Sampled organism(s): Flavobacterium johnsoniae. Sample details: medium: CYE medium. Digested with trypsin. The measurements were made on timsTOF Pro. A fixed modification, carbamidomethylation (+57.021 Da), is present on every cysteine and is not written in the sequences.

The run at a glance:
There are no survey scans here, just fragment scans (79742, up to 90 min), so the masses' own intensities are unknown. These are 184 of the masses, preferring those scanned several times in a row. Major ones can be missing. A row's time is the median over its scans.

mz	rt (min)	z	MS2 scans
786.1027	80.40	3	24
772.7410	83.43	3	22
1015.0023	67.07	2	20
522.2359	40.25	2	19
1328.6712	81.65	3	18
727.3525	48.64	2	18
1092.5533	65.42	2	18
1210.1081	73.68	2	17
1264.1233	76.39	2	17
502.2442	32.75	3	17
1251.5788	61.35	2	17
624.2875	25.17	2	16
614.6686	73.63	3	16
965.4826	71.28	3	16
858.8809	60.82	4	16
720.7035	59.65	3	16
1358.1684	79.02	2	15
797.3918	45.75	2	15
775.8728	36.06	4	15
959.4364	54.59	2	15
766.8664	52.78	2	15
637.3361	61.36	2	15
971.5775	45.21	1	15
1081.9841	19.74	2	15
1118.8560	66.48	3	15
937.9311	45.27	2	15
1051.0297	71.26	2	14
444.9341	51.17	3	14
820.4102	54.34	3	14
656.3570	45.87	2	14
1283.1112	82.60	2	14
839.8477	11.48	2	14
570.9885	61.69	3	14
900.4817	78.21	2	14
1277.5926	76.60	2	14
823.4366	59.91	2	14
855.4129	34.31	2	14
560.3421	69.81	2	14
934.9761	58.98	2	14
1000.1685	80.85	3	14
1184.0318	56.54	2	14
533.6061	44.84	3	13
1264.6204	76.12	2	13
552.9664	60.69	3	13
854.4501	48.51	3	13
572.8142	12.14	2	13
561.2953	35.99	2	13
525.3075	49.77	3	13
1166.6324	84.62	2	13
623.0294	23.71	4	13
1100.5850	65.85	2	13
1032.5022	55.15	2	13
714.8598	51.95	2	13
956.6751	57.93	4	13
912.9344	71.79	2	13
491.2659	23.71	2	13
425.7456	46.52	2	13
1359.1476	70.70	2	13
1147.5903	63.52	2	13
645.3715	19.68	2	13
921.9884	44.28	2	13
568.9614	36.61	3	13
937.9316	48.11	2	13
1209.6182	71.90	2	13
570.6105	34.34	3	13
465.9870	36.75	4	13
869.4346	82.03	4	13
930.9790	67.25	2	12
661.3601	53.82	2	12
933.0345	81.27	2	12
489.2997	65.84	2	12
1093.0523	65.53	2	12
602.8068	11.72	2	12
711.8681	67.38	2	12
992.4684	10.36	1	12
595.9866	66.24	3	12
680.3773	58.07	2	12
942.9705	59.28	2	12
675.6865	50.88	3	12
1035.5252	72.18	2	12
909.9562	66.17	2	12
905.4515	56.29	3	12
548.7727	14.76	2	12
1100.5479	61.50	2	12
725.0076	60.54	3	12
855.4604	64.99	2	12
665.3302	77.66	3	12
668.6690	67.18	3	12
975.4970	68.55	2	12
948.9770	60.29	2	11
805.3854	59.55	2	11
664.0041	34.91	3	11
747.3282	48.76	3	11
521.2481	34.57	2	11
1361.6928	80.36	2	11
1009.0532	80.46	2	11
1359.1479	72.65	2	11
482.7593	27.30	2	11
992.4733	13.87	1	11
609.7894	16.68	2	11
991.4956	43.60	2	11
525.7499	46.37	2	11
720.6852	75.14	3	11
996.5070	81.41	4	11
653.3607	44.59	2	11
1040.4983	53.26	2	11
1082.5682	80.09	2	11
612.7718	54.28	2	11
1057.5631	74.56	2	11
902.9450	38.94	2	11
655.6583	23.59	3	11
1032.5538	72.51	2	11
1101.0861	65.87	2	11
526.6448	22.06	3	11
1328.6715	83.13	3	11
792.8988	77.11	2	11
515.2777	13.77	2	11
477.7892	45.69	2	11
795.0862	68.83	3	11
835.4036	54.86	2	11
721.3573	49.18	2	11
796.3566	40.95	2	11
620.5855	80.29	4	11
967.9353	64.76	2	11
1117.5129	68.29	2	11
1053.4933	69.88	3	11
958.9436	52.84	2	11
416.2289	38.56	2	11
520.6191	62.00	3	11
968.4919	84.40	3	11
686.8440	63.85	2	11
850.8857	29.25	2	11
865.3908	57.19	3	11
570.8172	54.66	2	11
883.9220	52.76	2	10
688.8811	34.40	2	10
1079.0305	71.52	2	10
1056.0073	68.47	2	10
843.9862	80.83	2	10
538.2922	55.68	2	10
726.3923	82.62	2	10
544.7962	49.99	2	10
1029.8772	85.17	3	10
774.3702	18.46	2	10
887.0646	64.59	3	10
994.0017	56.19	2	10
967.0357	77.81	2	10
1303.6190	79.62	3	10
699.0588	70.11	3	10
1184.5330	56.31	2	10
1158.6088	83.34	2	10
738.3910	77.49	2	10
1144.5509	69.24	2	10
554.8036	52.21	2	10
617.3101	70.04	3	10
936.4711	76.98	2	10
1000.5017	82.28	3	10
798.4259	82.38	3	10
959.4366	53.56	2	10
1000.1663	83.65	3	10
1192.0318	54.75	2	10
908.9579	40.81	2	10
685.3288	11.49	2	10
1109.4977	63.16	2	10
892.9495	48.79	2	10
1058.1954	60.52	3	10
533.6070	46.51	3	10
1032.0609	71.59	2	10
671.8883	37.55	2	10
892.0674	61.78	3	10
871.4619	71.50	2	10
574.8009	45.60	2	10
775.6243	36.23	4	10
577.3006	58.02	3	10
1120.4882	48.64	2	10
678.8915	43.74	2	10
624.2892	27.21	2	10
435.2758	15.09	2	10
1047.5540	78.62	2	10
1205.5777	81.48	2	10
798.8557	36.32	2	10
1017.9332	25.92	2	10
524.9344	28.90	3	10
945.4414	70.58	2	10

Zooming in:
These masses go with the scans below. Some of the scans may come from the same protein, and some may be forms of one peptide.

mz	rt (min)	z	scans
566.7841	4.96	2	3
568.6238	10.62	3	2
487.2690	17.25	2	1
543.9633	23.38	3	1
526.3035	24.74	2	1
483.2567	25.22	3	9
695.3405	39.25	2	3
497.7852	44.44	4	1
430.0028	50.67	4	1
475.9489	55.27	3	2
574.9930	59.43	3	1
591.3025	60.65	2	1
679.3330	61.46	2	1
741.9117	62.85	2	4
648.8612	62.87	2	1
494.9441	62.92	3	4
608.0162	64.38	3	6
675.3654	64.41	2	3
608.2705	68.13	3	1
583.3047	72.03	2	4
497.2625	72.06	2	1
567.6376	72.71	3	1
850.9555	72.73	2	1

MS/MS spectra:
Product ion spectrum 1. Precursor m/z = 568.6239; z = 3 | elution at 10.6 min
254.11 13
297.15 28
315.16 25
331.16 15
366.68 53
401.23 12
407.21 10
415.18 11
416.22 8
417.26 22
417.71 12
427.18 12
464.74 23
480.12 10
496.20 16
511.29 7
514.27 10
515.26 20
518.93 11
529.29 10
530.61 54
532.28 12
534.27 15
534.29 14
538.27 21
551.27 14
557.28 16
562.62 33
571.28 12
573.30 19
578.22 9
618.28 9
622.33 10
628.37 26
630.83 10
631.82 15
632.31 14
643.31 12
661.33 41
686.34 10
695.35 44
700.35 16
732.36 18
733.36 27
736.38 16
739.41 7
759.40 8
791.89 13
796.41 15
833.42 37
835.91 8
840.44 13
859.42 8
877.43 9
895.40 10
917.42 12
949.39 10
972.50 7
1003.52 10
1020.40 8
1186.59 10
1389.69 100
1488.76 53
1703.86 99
Fragment ions: 417.26: y3 +NRK, 532.28: y4 +D, 661.33: y5 +E, 331.16: y5++, 732.36: y6 +A, 366.68: y6++, 833.42: y7 +T, 1003.52: y9 +GL, 630.83: y11++ +KE, 1389.69: y12 +E, 695.35: y12++, 1488.76: y13 +V, 530.61: y14+++ +T, 315.16: b3 +NTV, 972.50: b9, 514.27: y4-H2O, 515.26: y4-NH3, 643.31: y5-H2O, 686.34: y12-H2O++, 736.38: y13-NH3++, 297.15: b3-H2O, 427.18: b4-NH3, 562.62: precursor-H2O+++, 1703.86: precursor
Sequences that fit:
- NTVEKEGLTAEDNRK [0.99]
Protein: Hypothetical lipoprotein (Fjoh_5000, A5F9X2)

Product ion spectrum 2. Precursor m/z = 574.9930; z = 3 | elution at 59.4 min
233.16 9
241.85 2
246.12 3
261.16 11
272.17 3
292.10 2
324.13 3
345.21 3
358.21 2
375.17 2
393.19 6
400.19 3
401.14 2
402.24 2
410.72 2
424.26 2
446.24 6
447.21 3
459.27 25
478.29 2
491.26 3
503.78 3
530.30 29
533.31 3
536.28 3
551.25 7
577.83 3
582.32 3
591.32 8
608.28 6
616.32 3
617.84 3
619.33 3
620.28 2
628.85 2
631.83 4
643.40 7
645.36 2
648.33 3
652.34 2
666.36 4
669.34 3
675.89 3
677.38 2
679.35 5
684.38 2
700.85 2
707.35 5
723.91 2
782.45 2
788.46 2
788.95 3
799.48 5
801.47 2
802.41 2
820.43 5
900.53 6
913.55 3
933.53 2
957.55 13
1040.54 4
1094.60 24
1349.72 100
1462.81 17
Fragment ions: 459.27: y5, 530.30: y6 +A, 643.40: y7 +I, 799.48: y9 +GV, 900.53: y10 +T, 957.55: y11 +G, 1094.60: y12 +H, 591.32: y13++ +S, 1349.72: y15 +PA, 1462.81: y16 +I, 788.46: y17++ +L, 261.16: b2 +FL, 491.26: b10++, 782.45: y9-NH3, 582.32: y13-H2O++, 617.84: y14-H2O++, 666.36: y15-H2O++, 233.16: a2, 393.19: int. PASH
Sequences that fit:
- FLIPASHGTGVIAGGAVR [0.99]
Protein: Small ribosomal subunit protein uS5 (rpsE, A0A1J7BX65)

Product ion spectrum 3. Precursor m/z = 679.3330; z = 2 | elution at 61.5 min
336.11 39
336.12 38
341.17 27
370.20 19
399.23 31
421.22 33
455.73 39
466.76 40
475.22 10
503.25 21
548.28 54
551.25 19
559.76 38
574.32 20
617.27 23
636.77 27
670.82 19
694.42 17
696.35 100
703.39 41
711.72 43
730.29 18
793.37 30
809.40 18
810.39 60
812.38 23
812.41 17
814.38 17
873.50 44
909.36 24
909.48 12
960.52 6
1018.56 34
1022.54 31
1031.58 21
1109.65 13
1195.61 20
Fragment ions: 696.35: y5, 810.39: y6 +N, 1022.54: y8 +LV, 336.12: b3 +YGD, 548.28: b5 +LV, 809.40: b7 +NF, 793.37: y6-NH3, 503.25: y8-NH3++, 670.82: precursor-NH3++
Sequences that fit:
- YGDLVNFYPNR [0.90]
Protein: ATP-dependent DNA helicase RecG (SAMN05444388_11047, A0A1M5SLI4)

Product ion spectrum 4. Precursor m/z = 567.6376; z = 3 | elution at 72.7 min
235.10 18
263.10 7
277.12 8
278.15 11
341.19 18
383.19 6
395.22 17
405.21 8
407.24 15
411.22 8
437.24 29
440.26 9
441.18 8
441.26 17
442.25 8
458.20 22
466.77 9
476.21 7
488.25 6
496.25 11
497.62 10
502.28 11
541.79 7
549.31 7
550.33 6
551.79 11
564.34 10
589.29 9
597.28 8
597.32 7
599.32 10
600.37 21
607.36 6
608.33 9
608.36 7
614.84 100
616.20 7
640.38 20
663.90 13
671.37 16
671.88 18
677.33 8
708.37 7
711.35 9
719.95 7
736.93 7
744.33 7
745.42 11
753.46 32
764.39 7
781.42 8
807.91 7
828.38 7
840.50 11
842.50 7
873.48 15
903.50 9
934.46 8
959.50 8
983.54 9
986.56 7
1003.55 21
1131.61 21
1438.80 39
Fragment ions: 341.19: y3 +HGK, 440.26: y4 +V, 640.38: y6 +SI, 753.46: y7 +I, 840.50: y8 +S, 1003.55: y9 +Y, 502.28: y9++, 1131.61: y10 +Q, 614.84: y11++ +P, 671.37: y12++ +L, 1438.80: y13 +P, 263.10: b2 +DF, 235.10: a2, 407.24: int. IVHG, 476.21: int. PQYS, 599.32: int. PLPQY, 671.88: y12++ iso1
Sequences that fit:
- DFPLPQYSISIVHGK [0.99]
Protein: ATP-dependent DNA helicase RecG (SAMN05444388_11047, A0A1M5SLI4)

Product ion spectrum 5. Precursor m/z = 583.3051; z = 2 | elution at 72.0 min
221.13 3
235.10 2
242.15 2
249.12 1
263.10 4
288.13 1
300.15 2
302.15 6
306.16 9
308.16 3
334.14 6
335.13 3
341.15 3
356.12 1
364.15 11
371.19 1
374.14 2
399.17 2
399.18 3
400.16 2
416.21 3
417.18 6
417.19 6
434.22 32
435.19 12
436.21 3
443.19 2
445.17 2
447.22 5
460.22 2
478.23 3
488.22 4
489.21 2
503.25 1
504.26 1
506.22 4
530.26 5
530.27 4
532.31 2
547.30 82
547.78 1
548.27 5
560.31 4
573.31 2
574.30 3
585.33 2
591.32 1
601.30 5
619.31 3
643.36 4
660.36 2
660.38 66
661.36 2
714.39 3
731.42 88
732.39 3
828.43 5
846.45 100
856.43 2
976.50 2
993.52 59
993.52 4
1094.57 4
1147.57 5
Fragment ions: 306.16: y2 +MR, 434.22: y3 +Q, 547.30: y4 +L, 660.38: y5 +L, 731.42: y6 +A, 846.45: y7 +D, 993.52: y8 +F, 1094.57: y9 +T, 547.78: y9++, 435.19: b4, 506.22: b5 +A, 619.31: b6 +L, 732.39: b7 +L, 416.21: y3-H2O, 417.19: y3-NH3, 530.27: y4-NH3, 643.36: y5-NH3, 976.50: y8-NH3, 302.15: b3-H2O, 417.18: b4-H2O, 488.22: b5-H2O, 601.30: b6-H2O, 714.39: b7-H2O, 478.23: a5, 574.30: precursor-H2O++, 242.15: int. LQ, 263.10: int. FD, 334.14: int. FDA, 364.15: int. TFD, 447.22: int. FDAL
Sequences that fit:
- ATFDALLQMR [0.99]
Protein: Small ribosomal subunit protein uS5 (rpsE, A0A1J7BX65)

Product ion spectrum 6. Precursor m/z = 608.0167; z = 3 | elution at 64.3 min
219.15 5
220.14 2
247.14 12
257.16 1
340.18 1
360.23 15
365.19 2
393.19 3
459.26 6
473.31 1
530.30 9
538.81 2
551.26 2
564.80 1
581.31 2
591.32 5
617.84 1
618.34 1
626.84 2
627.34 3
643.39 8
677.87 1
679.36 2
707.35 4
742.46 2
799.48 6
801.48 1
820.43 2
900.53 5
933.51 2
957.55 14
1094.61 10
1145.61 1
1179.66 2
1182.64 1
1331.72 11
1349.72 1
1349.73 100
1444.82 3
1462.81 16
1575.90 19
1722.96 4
Relative to scan 2, this peptide measures about 99.07 Da heavier. Shared peaks include scan 2's y7, y9, y10, y11, y12, y13++, y15 and y16. Shifted by that mass: scan 2's b2 to 360.23 (b3 here).
Fragment ions: 459.26: y5, 530.30: y6 +A, 643.39: y7 +I, 742.46: y8 +V, 799.48: y9 +G, 900.53: y10 +T, 957.55: y11 +G, 1094.61: y12 +H, 591.32: y13++ +S, 626.84: y14++ +A, 1349.73: y15 +P, 1462.81: y16 +I, 1575.90: y17 +L, 1722.96: y18 +F, 247.14: b2 +VF, 360.23: b3 +L, 473.31: b4 +I, 1179.66: b12, 257.16: y2-NH3, 538.81: y12-H2O++, 617.84: y14-H2O++, 1331.72: y15-H2O, 1444.82: y16-H2O, 581.31: b12-H2O++, 219.15: a2, 393.19: int. PASH, 618.34: y14-H2O++ iso1
Sequences that fit:
- VFLIPASHGTGVIAGGAVR [0.99]
Protein: Small ribosomal subunit protein uS5 (rpsE, A0A1J7BX65)

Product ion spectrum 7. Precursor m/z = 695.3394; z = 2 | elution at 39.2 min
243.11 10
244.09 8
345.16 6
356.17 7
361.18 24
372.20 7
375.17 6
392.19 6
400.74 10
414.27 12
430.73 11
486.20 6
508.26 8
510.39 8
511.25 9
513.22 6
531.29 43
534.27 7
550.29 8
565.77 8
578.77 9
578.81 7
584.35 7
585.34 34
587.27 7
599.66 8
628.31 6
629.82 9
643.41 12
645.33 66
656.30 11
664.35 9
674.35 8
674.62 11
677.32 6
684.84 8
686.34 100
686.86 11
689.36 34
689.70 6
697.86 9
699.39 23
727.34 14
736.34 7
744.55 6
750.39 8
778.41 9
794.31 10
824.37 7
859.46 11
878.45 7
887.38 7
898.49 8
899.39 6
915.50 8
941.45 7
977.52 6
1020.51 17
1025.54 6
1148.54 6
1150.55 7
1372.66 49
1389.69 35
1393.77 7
Fragment ions: 361.18: y3 +GER, 531.29: y5 +GI, 645.33: y6 +N, 859.46: y8 +TI, 1148.54: y10 +EC, 628.31: y6-NH3, 565.77: y10-H2O++, 513.22: b4-H2O, 727.34: b6-H2O, 899.39: b8-NH3, 686.34: precursor-H2O++, 375.17: int. CTI
Sequences that fit:
- QIECTINGIGER [0.90]
Protein: 2-isopropylmalate synthase (SAMN05444388_110121, A0A1M5ST16)

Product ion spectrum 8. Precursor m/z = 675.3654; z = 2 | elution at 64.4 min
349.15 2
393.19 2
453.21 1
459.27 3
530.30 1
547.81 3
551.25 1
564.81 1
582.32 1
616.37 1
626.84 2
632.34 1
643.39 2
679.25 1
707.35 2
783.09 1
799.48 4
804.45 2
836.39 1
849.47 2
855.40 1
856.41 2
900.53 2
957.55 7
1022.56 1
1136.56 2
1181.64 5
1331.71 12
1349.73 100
Compared with scan 2, the neutral mass is about 373.24 Da lighter. Shared peaks include that scan's y5, y6, y7, y9, y10 and y11.
Fragment ions: 459.27: y5, 530.30: y6 +A, 643.39: y7 +I, 799.48: y9 +GV, 900.53: y10 +T, 957.55: y11 +G, 547.81: y12++ +H, 1181.64: y13 +S, 626.84: y14++ +A, 393.19: b4, 551.25: b6 +GT, 707.35: b8 +GV, 582.32: y13-H2O++, 1349.73: precursor
Sequences that fit:
- PASHGTGVIAGGAVR [0.99]
Protein: Small ribosomal subunit protein uS5 (rpsE, A0A1J7BX65)

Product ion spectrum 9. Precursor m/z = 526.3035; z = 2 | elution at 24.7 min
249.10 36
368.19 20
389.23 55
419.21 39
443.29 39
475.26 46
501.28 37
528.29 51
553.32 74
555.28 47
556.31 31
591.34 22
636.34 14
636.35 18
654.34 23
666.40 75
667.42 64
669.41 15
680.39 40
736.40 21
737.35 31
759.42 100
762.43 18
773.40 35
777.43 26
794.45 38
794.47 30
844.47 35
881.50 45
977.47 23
Fragment ions: 553.32: y4, 666.40: y5 +L, 794.45: y6 +Q, 881.50: y7 +S, 636.35: b6, 777.43: y6-NH3, 368.19: b4-H2O
Sequences that fit:
- GLSQLHQLR [0.99]
Protein: ATP-dependent DNA helicase RecG (SAMN05444388_11047, A0A1M5SLI4)

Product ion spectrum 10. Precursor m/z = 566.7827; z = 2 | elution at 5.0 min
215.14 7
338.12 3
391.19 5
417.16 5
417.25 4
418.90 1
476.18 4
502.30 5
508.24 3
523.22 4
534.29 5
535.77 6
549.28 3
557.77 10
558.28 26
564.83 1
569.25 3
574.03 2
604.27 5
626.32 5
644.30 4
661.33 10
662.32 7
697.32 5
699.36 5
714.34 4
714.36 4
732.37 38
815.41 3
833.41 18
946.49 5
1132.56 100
Against scan 1, the neutral mass is about 571.30 Da lighter. The peaks in common include scan 1's y3, y5, y6 and y7.
Fragment ions: 417.25: y3 +NRK, 661.33: y5 +ED, 732.37: y6 +A, 833.41: y7 +T, 946.49: y8 +L, 644.30: y5-NH3, 714.36: y6-H2O, 815.41: y7-H2O, 557.77: precursor-H2O++, 558.28: precursor-NH3++, 1132.56: precursor, 417.16: int. TAED
Sequences that fit:
- EGLTAEDNRK [0.99]
Protein: Hypothetical lipoprotein (Fjoh_5000, A5F9X2)

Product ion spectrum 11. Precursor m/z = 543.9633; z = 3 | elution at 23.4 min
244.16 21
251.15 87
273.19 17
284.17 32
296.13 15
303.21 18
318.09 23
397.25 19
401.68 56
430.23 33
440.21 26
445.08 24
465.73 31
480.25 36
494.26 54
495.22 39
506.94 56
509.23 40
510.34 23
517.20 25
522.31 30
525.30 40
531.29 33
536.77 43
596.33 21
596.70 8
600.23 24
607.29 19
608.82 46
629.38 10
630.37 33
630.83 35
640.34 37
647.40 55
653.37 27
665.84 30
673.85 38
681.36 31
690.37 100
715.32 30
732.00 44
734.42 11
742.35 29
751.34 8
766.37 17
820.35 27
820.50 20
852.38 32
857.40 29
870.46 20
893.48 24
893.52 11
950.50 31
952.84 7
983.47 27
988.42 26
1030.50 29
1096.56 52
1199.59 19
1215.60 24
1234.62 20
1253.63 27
Fragment ions: 284.17: y2 +HK, 397.25: y3 +L, 510.34: y4 +I, 647.40: y5 +H, 734.42: y6 +S, 950.50: y8 +SE, 690.37: y13++, 251.15: b2 +IH, 522.31: b5 +TGI, 983.47: b10, 673.85: b13++ +HIL, 630.37: y5-NH3, 630.83: y12-H2O++, 681.36: y13-H2O++, 1215.60: b12-H2O, 296.13: int. HTG
Sequences that fit:
- IHTGIGTSESHILHK [0.99]
Protein: 2-isopropylmalate synthase (SAMN05444388_110121, A0A1M5ST16)

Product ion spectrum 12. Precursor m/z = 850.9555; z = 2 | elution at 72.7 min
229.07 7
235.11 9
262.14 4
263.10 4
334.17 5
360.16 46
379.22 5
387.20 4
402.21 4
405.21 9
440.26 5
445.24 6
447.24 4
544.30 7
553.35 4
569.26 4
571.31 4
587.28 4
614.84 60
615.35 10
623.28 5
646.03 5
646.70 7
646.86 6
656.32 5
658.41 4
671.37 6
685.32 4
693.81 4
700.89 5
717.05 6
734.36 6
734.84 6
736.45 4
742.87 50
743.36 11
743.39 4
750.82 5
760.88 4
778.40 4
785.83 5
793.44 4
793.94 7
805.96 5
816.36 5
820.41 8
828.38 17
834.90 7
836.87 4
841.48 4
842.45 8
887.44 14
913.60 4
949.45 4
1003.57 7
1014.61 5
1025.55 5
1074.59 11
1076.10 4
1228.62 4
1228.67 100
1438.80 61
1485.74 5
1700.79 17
Same neutral mass as scan 4, at another charge and at about the same time. Shared peaks include that scan's b2, y4, y9, y11++, y12++ and y13.
Fragment ions: 440.26: y4, 553.35: y5 +I, 1003.57: y9, 1228.67: y11 +PQ, 614.84: y11++, 671.37: y12++ +L, 1438.80: y13 +P, 793.44: y14++ +F, 263.10: b2 +DF, 360.16: b3 +P, 235.11: a2, 842.45: precursor-NH3++, 793.94: y14++ iso1
Sequences that fit:
- DFPLPQYSISIVHGK [0.99]
Protein: ATP-dependent DNA helicase RecG (SAMN05444388_11047, A0A1M5SLI4)

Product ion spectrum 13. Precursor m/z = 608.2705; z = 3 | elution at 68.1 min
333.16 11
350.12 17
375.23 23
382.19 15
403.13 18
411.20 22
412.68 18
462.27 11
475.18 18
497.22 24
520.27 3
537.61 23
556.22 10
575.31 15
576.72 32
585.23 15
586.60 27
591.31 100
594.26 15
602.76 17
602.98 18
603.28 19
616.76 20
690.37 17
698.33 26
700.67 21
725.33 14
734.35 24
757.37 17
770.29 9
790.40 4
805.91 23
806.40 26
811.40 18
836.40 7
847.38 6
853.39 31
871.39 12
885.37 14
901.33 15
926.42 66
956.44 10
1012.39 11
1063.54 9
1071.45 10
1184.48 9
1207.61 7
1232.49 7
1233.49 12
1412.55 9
Fragment ions: 375.23: y3 +ISR, 462.27: y4 +S, 591.31: y5 +E, 811.40: y7 +GY, 926.42: y8 +D, 1012.39: b8, 1232.49: b10 +GY, 616.76: b10++, 698.33: y12-H2O++
Sequences that fit:
- MDYKDLMDGYESISR [0.90]
Protein: ATP-dependent DNA helicase RecG (SAMN05444388_11047, A0A1M5SLI4)

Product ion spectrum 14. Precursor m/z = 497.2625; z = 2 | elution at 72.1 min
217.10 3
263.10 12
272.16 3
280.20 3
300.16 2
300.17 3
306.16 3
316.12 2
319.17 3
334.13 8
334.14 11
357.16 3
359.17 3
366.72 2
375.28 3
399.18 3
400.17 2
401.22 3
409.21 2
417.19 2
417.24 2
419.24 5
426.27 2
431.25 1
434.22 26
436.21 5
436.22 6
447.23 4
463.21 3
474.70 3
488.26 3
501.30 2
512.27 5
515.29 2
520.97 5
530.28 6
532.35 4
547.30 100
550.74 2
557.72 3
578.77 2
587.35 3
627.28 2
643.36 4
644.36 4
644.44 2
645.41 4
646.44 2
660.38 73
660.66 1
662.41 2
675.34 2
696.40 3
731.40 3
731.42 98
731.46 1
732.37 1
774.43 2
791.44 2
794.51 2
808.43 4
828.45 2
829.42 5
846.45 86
Against scan 5, the neutral mass is about 172.09 Da lighter. Shared peaks include that scan's y2, y3, y4, y5, y6 and y7. Shifted by that mass: scan 5's b4 to 263.10 (b2 here), b5 to 334.14 (b3 here), b6 to 447.23 (b4 here).
Fragment ions: 306.16: y2 +MR, 434.22: y3 +Q, 547.30: y4 +L, 660.38: y5 +L, 731.42: y6 +A, 846.45: y7 +D, 263.10: b2 +FD, 334.14: b3 +A, 447.23: b4 +L, 417.19: y3-NH3, 530.28: y4-NH3, 643.36: y5-NH3, 828.45: y7-H2O, 829.42: y7-NH3, 316.12: b3-H2O, 488.26: precursor-H2O++, 426.27: int. ALLQ
Sequences that fit:
- FDALLQMR [0.99]
Protein: Small ribosomal subunit protein uS5 (rpsE, A0A1J7BX65)

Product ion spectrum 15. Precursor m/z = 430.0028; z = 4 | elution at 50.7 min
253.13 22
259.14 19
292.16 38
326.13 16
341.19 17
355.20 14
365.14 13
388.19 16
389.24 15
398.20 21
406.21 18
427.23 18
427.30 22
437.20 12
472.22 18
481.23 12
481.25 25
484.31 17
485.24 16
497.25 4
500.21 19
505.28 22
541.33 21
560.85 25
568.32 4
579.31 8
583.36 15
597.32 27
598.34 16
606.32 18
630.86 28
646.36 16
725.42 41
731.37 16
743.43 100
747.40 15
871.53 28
Fragment ions: 389.24: y3 +ELK, 743.43: y7, 871.53: y8 +K, 292.16: b2 +YK, 406.21: b3 +N, 505.28: b4 +V, 747.40: b6 +EL, 484.31: y4-H2O, 541.33: y5-H2O, 725.42: y7-H2O, 597.32: int. PSGLEL
Sequences that fit:
- YKNVELVKPSGLELK [0.99]
Protein: Small ribosomal subunit protein uS5 (rpsE, A0A1J7BX65)

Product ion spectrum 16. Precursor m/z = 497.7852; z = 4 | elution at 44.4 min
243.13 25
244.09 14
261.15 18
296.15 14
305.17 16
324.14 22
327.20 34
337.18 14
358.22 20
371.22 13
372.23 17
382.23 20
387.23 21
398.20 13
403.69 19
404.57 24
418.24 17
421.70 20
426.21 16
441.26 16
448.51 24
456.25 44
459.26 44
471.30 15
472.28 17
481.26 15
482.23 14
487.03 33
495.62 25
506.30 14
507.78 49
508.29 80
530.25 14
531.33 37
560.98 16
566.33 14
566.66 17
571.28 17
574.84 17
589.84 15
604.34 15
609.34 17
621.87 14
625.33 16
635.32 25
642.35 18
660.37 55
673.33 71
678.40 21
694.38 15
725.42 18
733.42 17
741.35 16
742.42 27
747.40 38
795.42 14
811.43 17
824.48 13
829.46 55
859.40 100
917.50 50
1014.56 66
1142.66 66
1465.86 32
Compared with scan 15, this peptide measures about 271.13 Da heavier. Recurring here: scan 15's b6. Shifted by that mass: scan 15's y3 to 660.37 (y5 here), y7 to 1014.56 (y9 here), y8 to 1142.66 (y10 here).
Fragment ions: 418.24: y3 +KDR, 531.33: y4 +L, 660.37: y5 +E, 387.23: y6++ +L, 917.50: y8 +SG, 459.26: y8++, 1014.56: y9 +P, 507.78: y9++, 1142.66: y10 +K, 742.42: y13++ +ELV, 566.33: y15+++ +NV, 747.40: b6, 642.35: y5-H2O, 1465.86: y13-H2O, 733.42: y13-H2O++, 456.25: int. NVEL, 566.66: y15+++ iso1
Sequences that fit:
- YKNVELVKPSGLELKDR [0.99]
Protein: Small ribosomal subunit protein uS5 (rpsE, A0A1J7BX65)

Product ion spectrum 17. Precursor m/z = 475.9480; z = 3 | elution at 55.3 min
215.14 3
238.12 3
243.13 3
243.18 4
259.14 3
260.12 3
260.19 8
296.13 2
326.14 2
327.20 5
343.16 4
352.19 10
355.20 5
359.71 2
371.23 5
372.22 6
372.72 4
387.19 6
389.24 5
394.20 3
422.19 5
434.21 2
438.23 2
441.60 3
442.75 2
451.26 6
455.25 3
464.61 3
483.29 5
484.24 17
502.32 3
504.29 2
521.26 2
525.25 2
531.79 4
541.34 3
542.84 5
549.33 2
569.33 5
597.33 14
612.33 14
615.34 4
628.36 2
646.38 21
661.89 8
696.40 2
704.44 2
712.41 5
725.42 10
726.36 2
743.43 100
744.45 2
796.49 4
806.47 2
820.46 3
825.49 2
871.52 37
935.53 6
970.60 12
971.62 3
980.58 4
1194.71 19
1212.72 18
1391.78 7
Relative to scan 15, this peptide measures about 291.16 Da lighter. Shared peaks include that scan's y3, y7 and y8.
Fragment ions: 260.19: y2 +LK, 389.24: y3 +E, 502.32: y4 +L, 646.38: y6 +SG, 743.43: y7 +P, 372.22: y7++, 871.52: y8 +K, 970.60: y9 +V, 1212.72: y11 +EL, 343.16: b3 +NVE, 371.23: y3-H2O, 541.34: y5-H2O, 628.36: y6-H2O, 725.42: y7-H2O, 1194.71: y11-H2O, 326.14: b3-NH3, 438.23: b4-H2O, 355.20: int. PSGL, 387.19: int. SGLE, 484.24: int. PSGLE, 597.33: int. PSGLEL
Sequences that fit:
- NVELVKPSGLELK [0.99]
Protein: Small ribosomal subunit protein uS5 (rpsE, A0A1J7BX65)

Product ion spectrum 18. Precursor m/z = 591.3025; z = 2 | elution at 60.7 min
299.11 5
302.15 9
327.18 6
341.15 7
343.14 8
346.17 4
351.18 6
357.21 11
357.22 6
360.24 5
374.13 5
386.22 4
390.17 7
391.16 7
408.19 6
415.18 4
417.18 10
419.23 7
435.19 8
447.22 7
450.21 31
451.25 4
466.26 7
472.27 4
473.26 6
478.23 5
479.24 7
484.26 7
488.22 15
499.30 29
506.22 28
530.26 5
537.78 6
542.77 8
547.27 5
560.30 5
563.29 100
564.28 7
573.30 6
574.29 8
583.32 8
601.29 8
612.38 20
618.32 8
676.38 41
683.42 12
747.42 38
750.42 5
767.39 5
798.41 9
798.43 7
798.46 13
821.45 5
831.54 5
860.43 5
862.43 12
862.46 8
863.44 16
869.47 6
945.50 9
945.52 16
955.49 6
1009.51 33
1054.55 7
Against scan 5, the neutral mass is about 15.99 Da heavier. Shared peaks include scan 5's b4 and b5. Moved by the same mass: that scan's y3 to 450.21, y4 to 563.29, y5 to 676.38, y6 to 747.42, y7 to 862.43.
Fragment ions: 450.21: y3 +QM[Oxidation]R, 563.29: y4 +L, 676.38: y5 +L, 747.42: y6 +A, 862.43: y7 +D, 1009.51: y8 +F, 435.19: b4, 506.22: b5 +A, 499.30: y4-CH4SO, 612.38: y5-CH4SO, 683.42: y6-CH4SO, 945.52: y8-CH4SO, 547.27: y9-NH3++, 302.15: b3-H2O, 417.18: b4-H2O, 488.22: b5-H2O, 601.29: b6-H2O, 478.23: a5, 447.22: int. FDAL
Sequences that fit:
- ATFDALLQM[Oxidation]R [0.99]
Protein: Small ribosomal subunit protein uS5 (rpsE, A0A1J7BX65)

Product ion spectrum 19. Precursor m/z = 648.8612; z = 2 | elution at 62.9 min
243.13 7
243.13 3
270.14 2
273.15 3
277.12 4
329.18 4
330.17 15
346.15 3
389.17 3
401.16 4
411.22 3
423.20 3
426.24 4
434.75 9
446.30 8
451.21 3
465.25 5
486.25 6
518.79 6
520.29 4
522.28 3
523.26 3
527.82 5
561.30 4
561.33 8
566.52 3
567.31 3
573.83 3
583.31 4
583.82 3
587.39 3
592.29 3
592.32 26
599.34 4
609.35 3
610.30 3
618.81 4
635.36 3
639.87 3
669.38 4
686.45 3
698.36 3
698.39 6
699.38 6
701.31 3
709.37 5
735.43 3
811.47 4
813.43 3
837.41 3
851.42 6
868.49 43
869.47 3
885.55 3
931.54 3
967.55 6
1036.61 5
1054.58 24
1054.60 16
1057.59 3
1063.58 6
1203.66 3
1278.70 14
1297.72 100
Fragment ions: 446.30: y4, 561.33: y5 +D, 698.39: y6 +H, 811.47: y7 +I, 868.49: y8 +G, 434.75: y8++, 967.55: y9 +V, 1054.58: y10 +S, 592.32: y11++ +E, 243.13: b2 +LE, 330.17: b3 +S, 486.25: b5 +VG, 599.34: b6 +I, 851.42: b8 +HD, 1063.58: b10 +VL, 518.79: y10-H2O++, 583.31: y11-H2O++, 411.22: b4-H2O, 639.87: precursor-H2O++, 423.20: int. GIHD, 465.25: int. IHDV
Sequences that fit:
- LESVGIHDVLSK [0.99]
Protein: Small ribosomal subunit protein uS5 (rpsE, A0A1J7BX65)

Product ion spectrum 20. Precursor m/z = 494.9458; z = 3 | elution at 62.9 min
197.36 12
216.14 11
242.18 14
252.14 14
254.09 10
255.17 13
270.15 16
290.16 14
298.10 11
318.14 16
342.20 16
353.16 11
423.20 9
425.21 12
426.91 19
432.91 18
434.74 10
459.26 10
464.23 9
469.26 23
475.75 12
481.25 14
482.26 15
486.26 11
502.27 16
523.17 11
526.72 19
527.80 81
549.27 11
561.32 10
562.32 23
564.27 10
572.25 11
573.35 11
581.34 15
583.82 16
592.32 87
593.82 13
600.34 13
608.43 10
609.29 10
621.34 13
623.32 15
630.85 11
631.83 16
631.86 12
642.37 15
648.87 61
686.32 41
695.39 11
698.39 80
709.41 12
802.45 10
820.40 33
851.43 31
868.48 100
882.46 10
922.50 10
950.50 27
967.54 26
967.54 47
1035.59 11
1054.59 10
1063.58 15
Relative to scan 19, the neutral mass is about 186.11 Da heavier. Recurring here: scan 19's y5, y6, y8, y9, y10 and y11++. Moved by the same mass, divided by the ion's charge: scan 19's y8++ to 527.80 (y10++ here).
Fragment ions: 561.32: y5, 698.39: y6 +H, 868.48: y8 +GI, 967.54: y9 +V, 1054.59: y10 +S, 527.80: y10++, 592.32: y11++ +E, 648.87: y12++ +L, 432.91: y12+++, 922.50: b9, 216.14: y2-H2O, 342.20: int. VLE, 423.20: int. GIHD
Sequences that fit:
- SVLESVGIHDVLSK [0.99]
Protein: Small ribosomal subunit protein uS5 (rpsE, A0A1J7BX65)

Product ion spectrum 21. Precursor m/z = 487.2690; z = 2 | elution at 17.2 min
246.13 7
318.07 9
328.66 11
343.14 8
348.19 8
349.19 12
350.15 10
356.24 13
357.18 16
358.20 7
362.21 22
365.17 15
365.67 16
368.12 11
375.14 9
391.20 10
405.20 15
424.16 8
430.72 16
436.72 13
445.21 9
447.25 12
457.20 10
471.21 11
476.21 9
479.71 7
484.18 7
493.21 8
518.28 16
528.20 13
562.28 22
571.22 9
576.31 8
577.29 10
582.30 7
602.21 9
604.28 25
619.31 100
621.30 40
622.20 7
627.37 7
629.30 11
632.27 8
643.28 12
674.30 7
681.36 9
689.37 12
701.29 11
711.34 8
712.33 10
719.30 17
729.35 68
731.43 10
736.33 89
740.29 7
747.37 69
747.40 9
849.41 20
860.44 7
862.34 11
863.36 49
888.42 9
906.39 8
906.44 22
Fragment ions: 348.19: y4, 447.25: y5 +V, 562.28: y6 +D, 619.31: y7 +G, 747.37: y8 +Q, 860.44: y9 +L, 729.35: y8-H2O, 365.67: y8-NH3++
Sequences that fit:
- LLQGDVGSGK [0.99]
Protein: ATP-dependent DNA helicase RecG (SAMN05444388_11047, A0A1M5SLI4)

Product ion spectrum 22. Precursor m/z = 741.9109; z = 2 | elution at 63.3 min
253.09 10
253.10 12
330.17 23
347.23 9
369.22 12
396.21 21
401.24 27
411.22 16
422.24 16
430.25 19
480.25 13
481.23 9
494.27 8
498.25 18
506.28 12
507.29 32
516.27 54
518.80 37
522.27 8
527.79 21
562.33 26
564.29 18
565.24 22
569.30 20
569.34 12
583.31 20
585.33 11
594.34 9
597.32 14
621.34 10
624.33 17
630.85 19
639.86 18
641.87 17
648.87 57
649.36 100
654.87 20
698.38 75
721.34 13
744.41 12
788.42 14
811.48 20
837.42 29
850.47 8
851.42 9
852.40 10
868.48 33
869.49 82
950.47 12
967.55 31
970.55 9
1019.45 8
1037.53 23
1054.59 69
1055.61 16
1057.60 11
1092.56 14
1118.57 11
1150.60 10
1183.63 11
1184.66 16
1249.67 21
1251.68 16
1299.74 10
The same neutral mass as scan 20, at another charge and at about the same time. Shared peaks include scan 20's y6, y8, y9, y10, y10++ and y12++.
Fragment ions: 347.23: y3 +LSK, 698.38: y6 +HDV, 811.48: y7 +I, 868.48: y8 +G, 967.55: y9 +V, 1054.59: y10 +S, 527.79: y10++, 1183.63: y11 +E, 648.87: y12++ +L, 516.27: b5, 1037.53: b10, 1249.67: b12 +VL, 850.47: y8-H2O, 518.80: y10-H2O++, 583.31: y11-H2O++, 639.86: y12-H2O++, 411.22: b4-H2O, 498.25: b5-H2O, 597.32: b6-H2O, 1118.57: b11-H2O, 330.17: int. LES
Sequences that fit:
- SVLESVGIHDVLSK [0.99]
Protein: Small ribosomal subunit protein uS5 (rpsE, A0A1J7BX65)

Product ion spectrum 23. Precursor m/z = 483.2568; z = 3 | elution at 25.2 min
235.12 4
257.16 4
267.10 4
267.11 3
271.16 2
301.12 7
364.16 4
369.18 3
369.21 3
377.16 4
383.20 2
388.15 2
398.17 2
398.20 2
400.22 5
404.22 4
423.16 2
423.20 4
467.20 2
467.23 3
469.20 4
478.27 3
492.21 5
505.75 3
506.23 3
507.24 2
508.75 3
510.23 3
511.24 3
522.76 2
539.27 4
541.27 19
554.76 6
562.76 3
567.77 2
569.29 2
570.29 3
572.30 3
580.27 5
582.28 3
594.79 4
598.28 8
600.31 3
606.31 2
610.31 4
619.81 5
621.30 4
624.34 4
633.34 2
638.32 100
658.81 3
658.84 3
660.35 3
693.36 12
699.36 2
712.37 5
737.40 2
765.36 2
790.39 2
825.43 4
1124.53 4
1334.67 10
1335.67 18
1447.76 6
Fragment ions: 404.22: y3 +EQK, 541.27: y4 +H, 638.32: y5 +P, 737.40: y6 +V, 1124.53: y10, 562.76: y10++, 1334.67: y12 +PL, 624.34: b6, 257.16: y2-H2O, 621.30: y5-NH3, 610.31: y11-H2O++, 658.84: y12-H2O++, 478.27: b5-H2O, 606.31: b6-H2O, 693.36: b7-H2O, 1447.76: precursor, 267.11: int. HE, 301.12: int. N[Deamidated]GQ, 364.16: int. PHE
Sequences that fit:
- IPLN[Deamidated]GQSVPHEQK [0.55]
- IPLNGQ[Deamidated]SVPHEQK [0.45]
Protein: Small ribosomal subunit protein uS5 (rpsE, A0A1J7BX65)

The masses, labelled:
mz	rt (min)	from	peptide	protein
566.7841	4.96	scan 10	EGLTAEDNRK	Hypothetical lipoprotein (A5F9X2)
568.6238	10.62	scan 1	NTVEKEGLTAEDNRK	Hypothetical lipoprotein (A5F9X2)
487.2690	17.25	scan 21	LLQGDVGSGK	ATP-dependent DNA helicase RecG (A0A1M5SLI4)
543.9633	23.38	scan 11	IHTGIGTSESHILHK	2-isopropylmalate synthase (A0A1M5ST16)
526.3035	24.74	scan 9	GLSQLHQLR	ATP-dependent DNA helicase RecG (A0A1M5SLI4)
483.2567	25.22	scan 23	IPLN[Deamidated]GQSVPHEQK (site uncertain)	rpsE
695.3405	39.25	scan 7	QIECTINGIGER	2-isopropylmalate synthase (A0A1M5ST16)
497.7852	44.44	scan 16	YKNVELVKPSGLELKDR	rpsE
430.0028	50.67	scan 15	YKNVELVKPSGLELK	rpsE
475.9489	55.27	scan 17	NVELVKPSGLELK	rpsE
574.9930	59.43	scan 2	FLIPASHGTGVIAGGAVR	rpsE
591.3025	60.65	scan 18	ATFDALLQM[Oxidation]R	rpsE
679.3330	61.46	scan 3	YGDLVNFYPNR	ATP-dependent DNA helicase RecG (A0A1M5SLI4)
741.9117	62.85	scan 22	SVLESVGIHDVLSK	rpsE
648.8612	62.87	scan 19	LESVGIHDVLSK	rpsE
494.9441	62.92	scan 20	SVLESVGIHDVLSK	rpsE
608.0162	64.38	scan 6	VFLIPASHGTGVIAGGAVR	rpsE
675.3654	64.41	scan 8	PASHGTGVIAGGAVR	rpsE
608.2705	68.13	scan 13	MDYKDLMDGYESISR	ATP-dependent DNA helicase RecG (A0A1M5SLI4)
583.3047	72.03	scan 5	ATFDALLQMR	rpsE
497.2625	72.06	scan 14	FDALLQMR	rpsE
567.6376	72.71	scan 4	DFPLPQYSISIVHGK	ATP-dependent DNA helicase RecG (A0A1M5SLI4)
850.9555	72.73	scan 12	DFPLPQYSISIVHGK	ATP-dependent DNA helicase RecG (A0A1M5SLI4)

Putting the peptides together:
- Scans 1 and 10: 2 peptides of Hypothetical lipoprotein (Fjoh_5000, A5F9X2). These scans cover residues 176-190 of its 219 residues.
- Scans 2, 5, 6, 8, 14, 15, 16, 17, 18, 19, 20, 22 and 23: 11 peptides of Small ribosomal subunit protein uS5 (rpsE, A0A1J7BX65). These scans cover residues 4-20, 80-92, 100-132 and 145-154 of its 173 residues.
- Scans 3, 4, 9, 12, 13 and 21: 5 peptides of ATP-dependent DNA helicase RecG (SAMN05444388_11047, A0A1M5SLI4). These scans cover residues 33-43, 296-305, 498-527 and 575-583 of its 702 residues.
- Scans 7 and 11: 2 peptides of 2-isopropylmalate synthase (SAMN05444388_110121, A0A1M5ST16). These scans cover residues 97-111 and 225-236 of its 391 residues.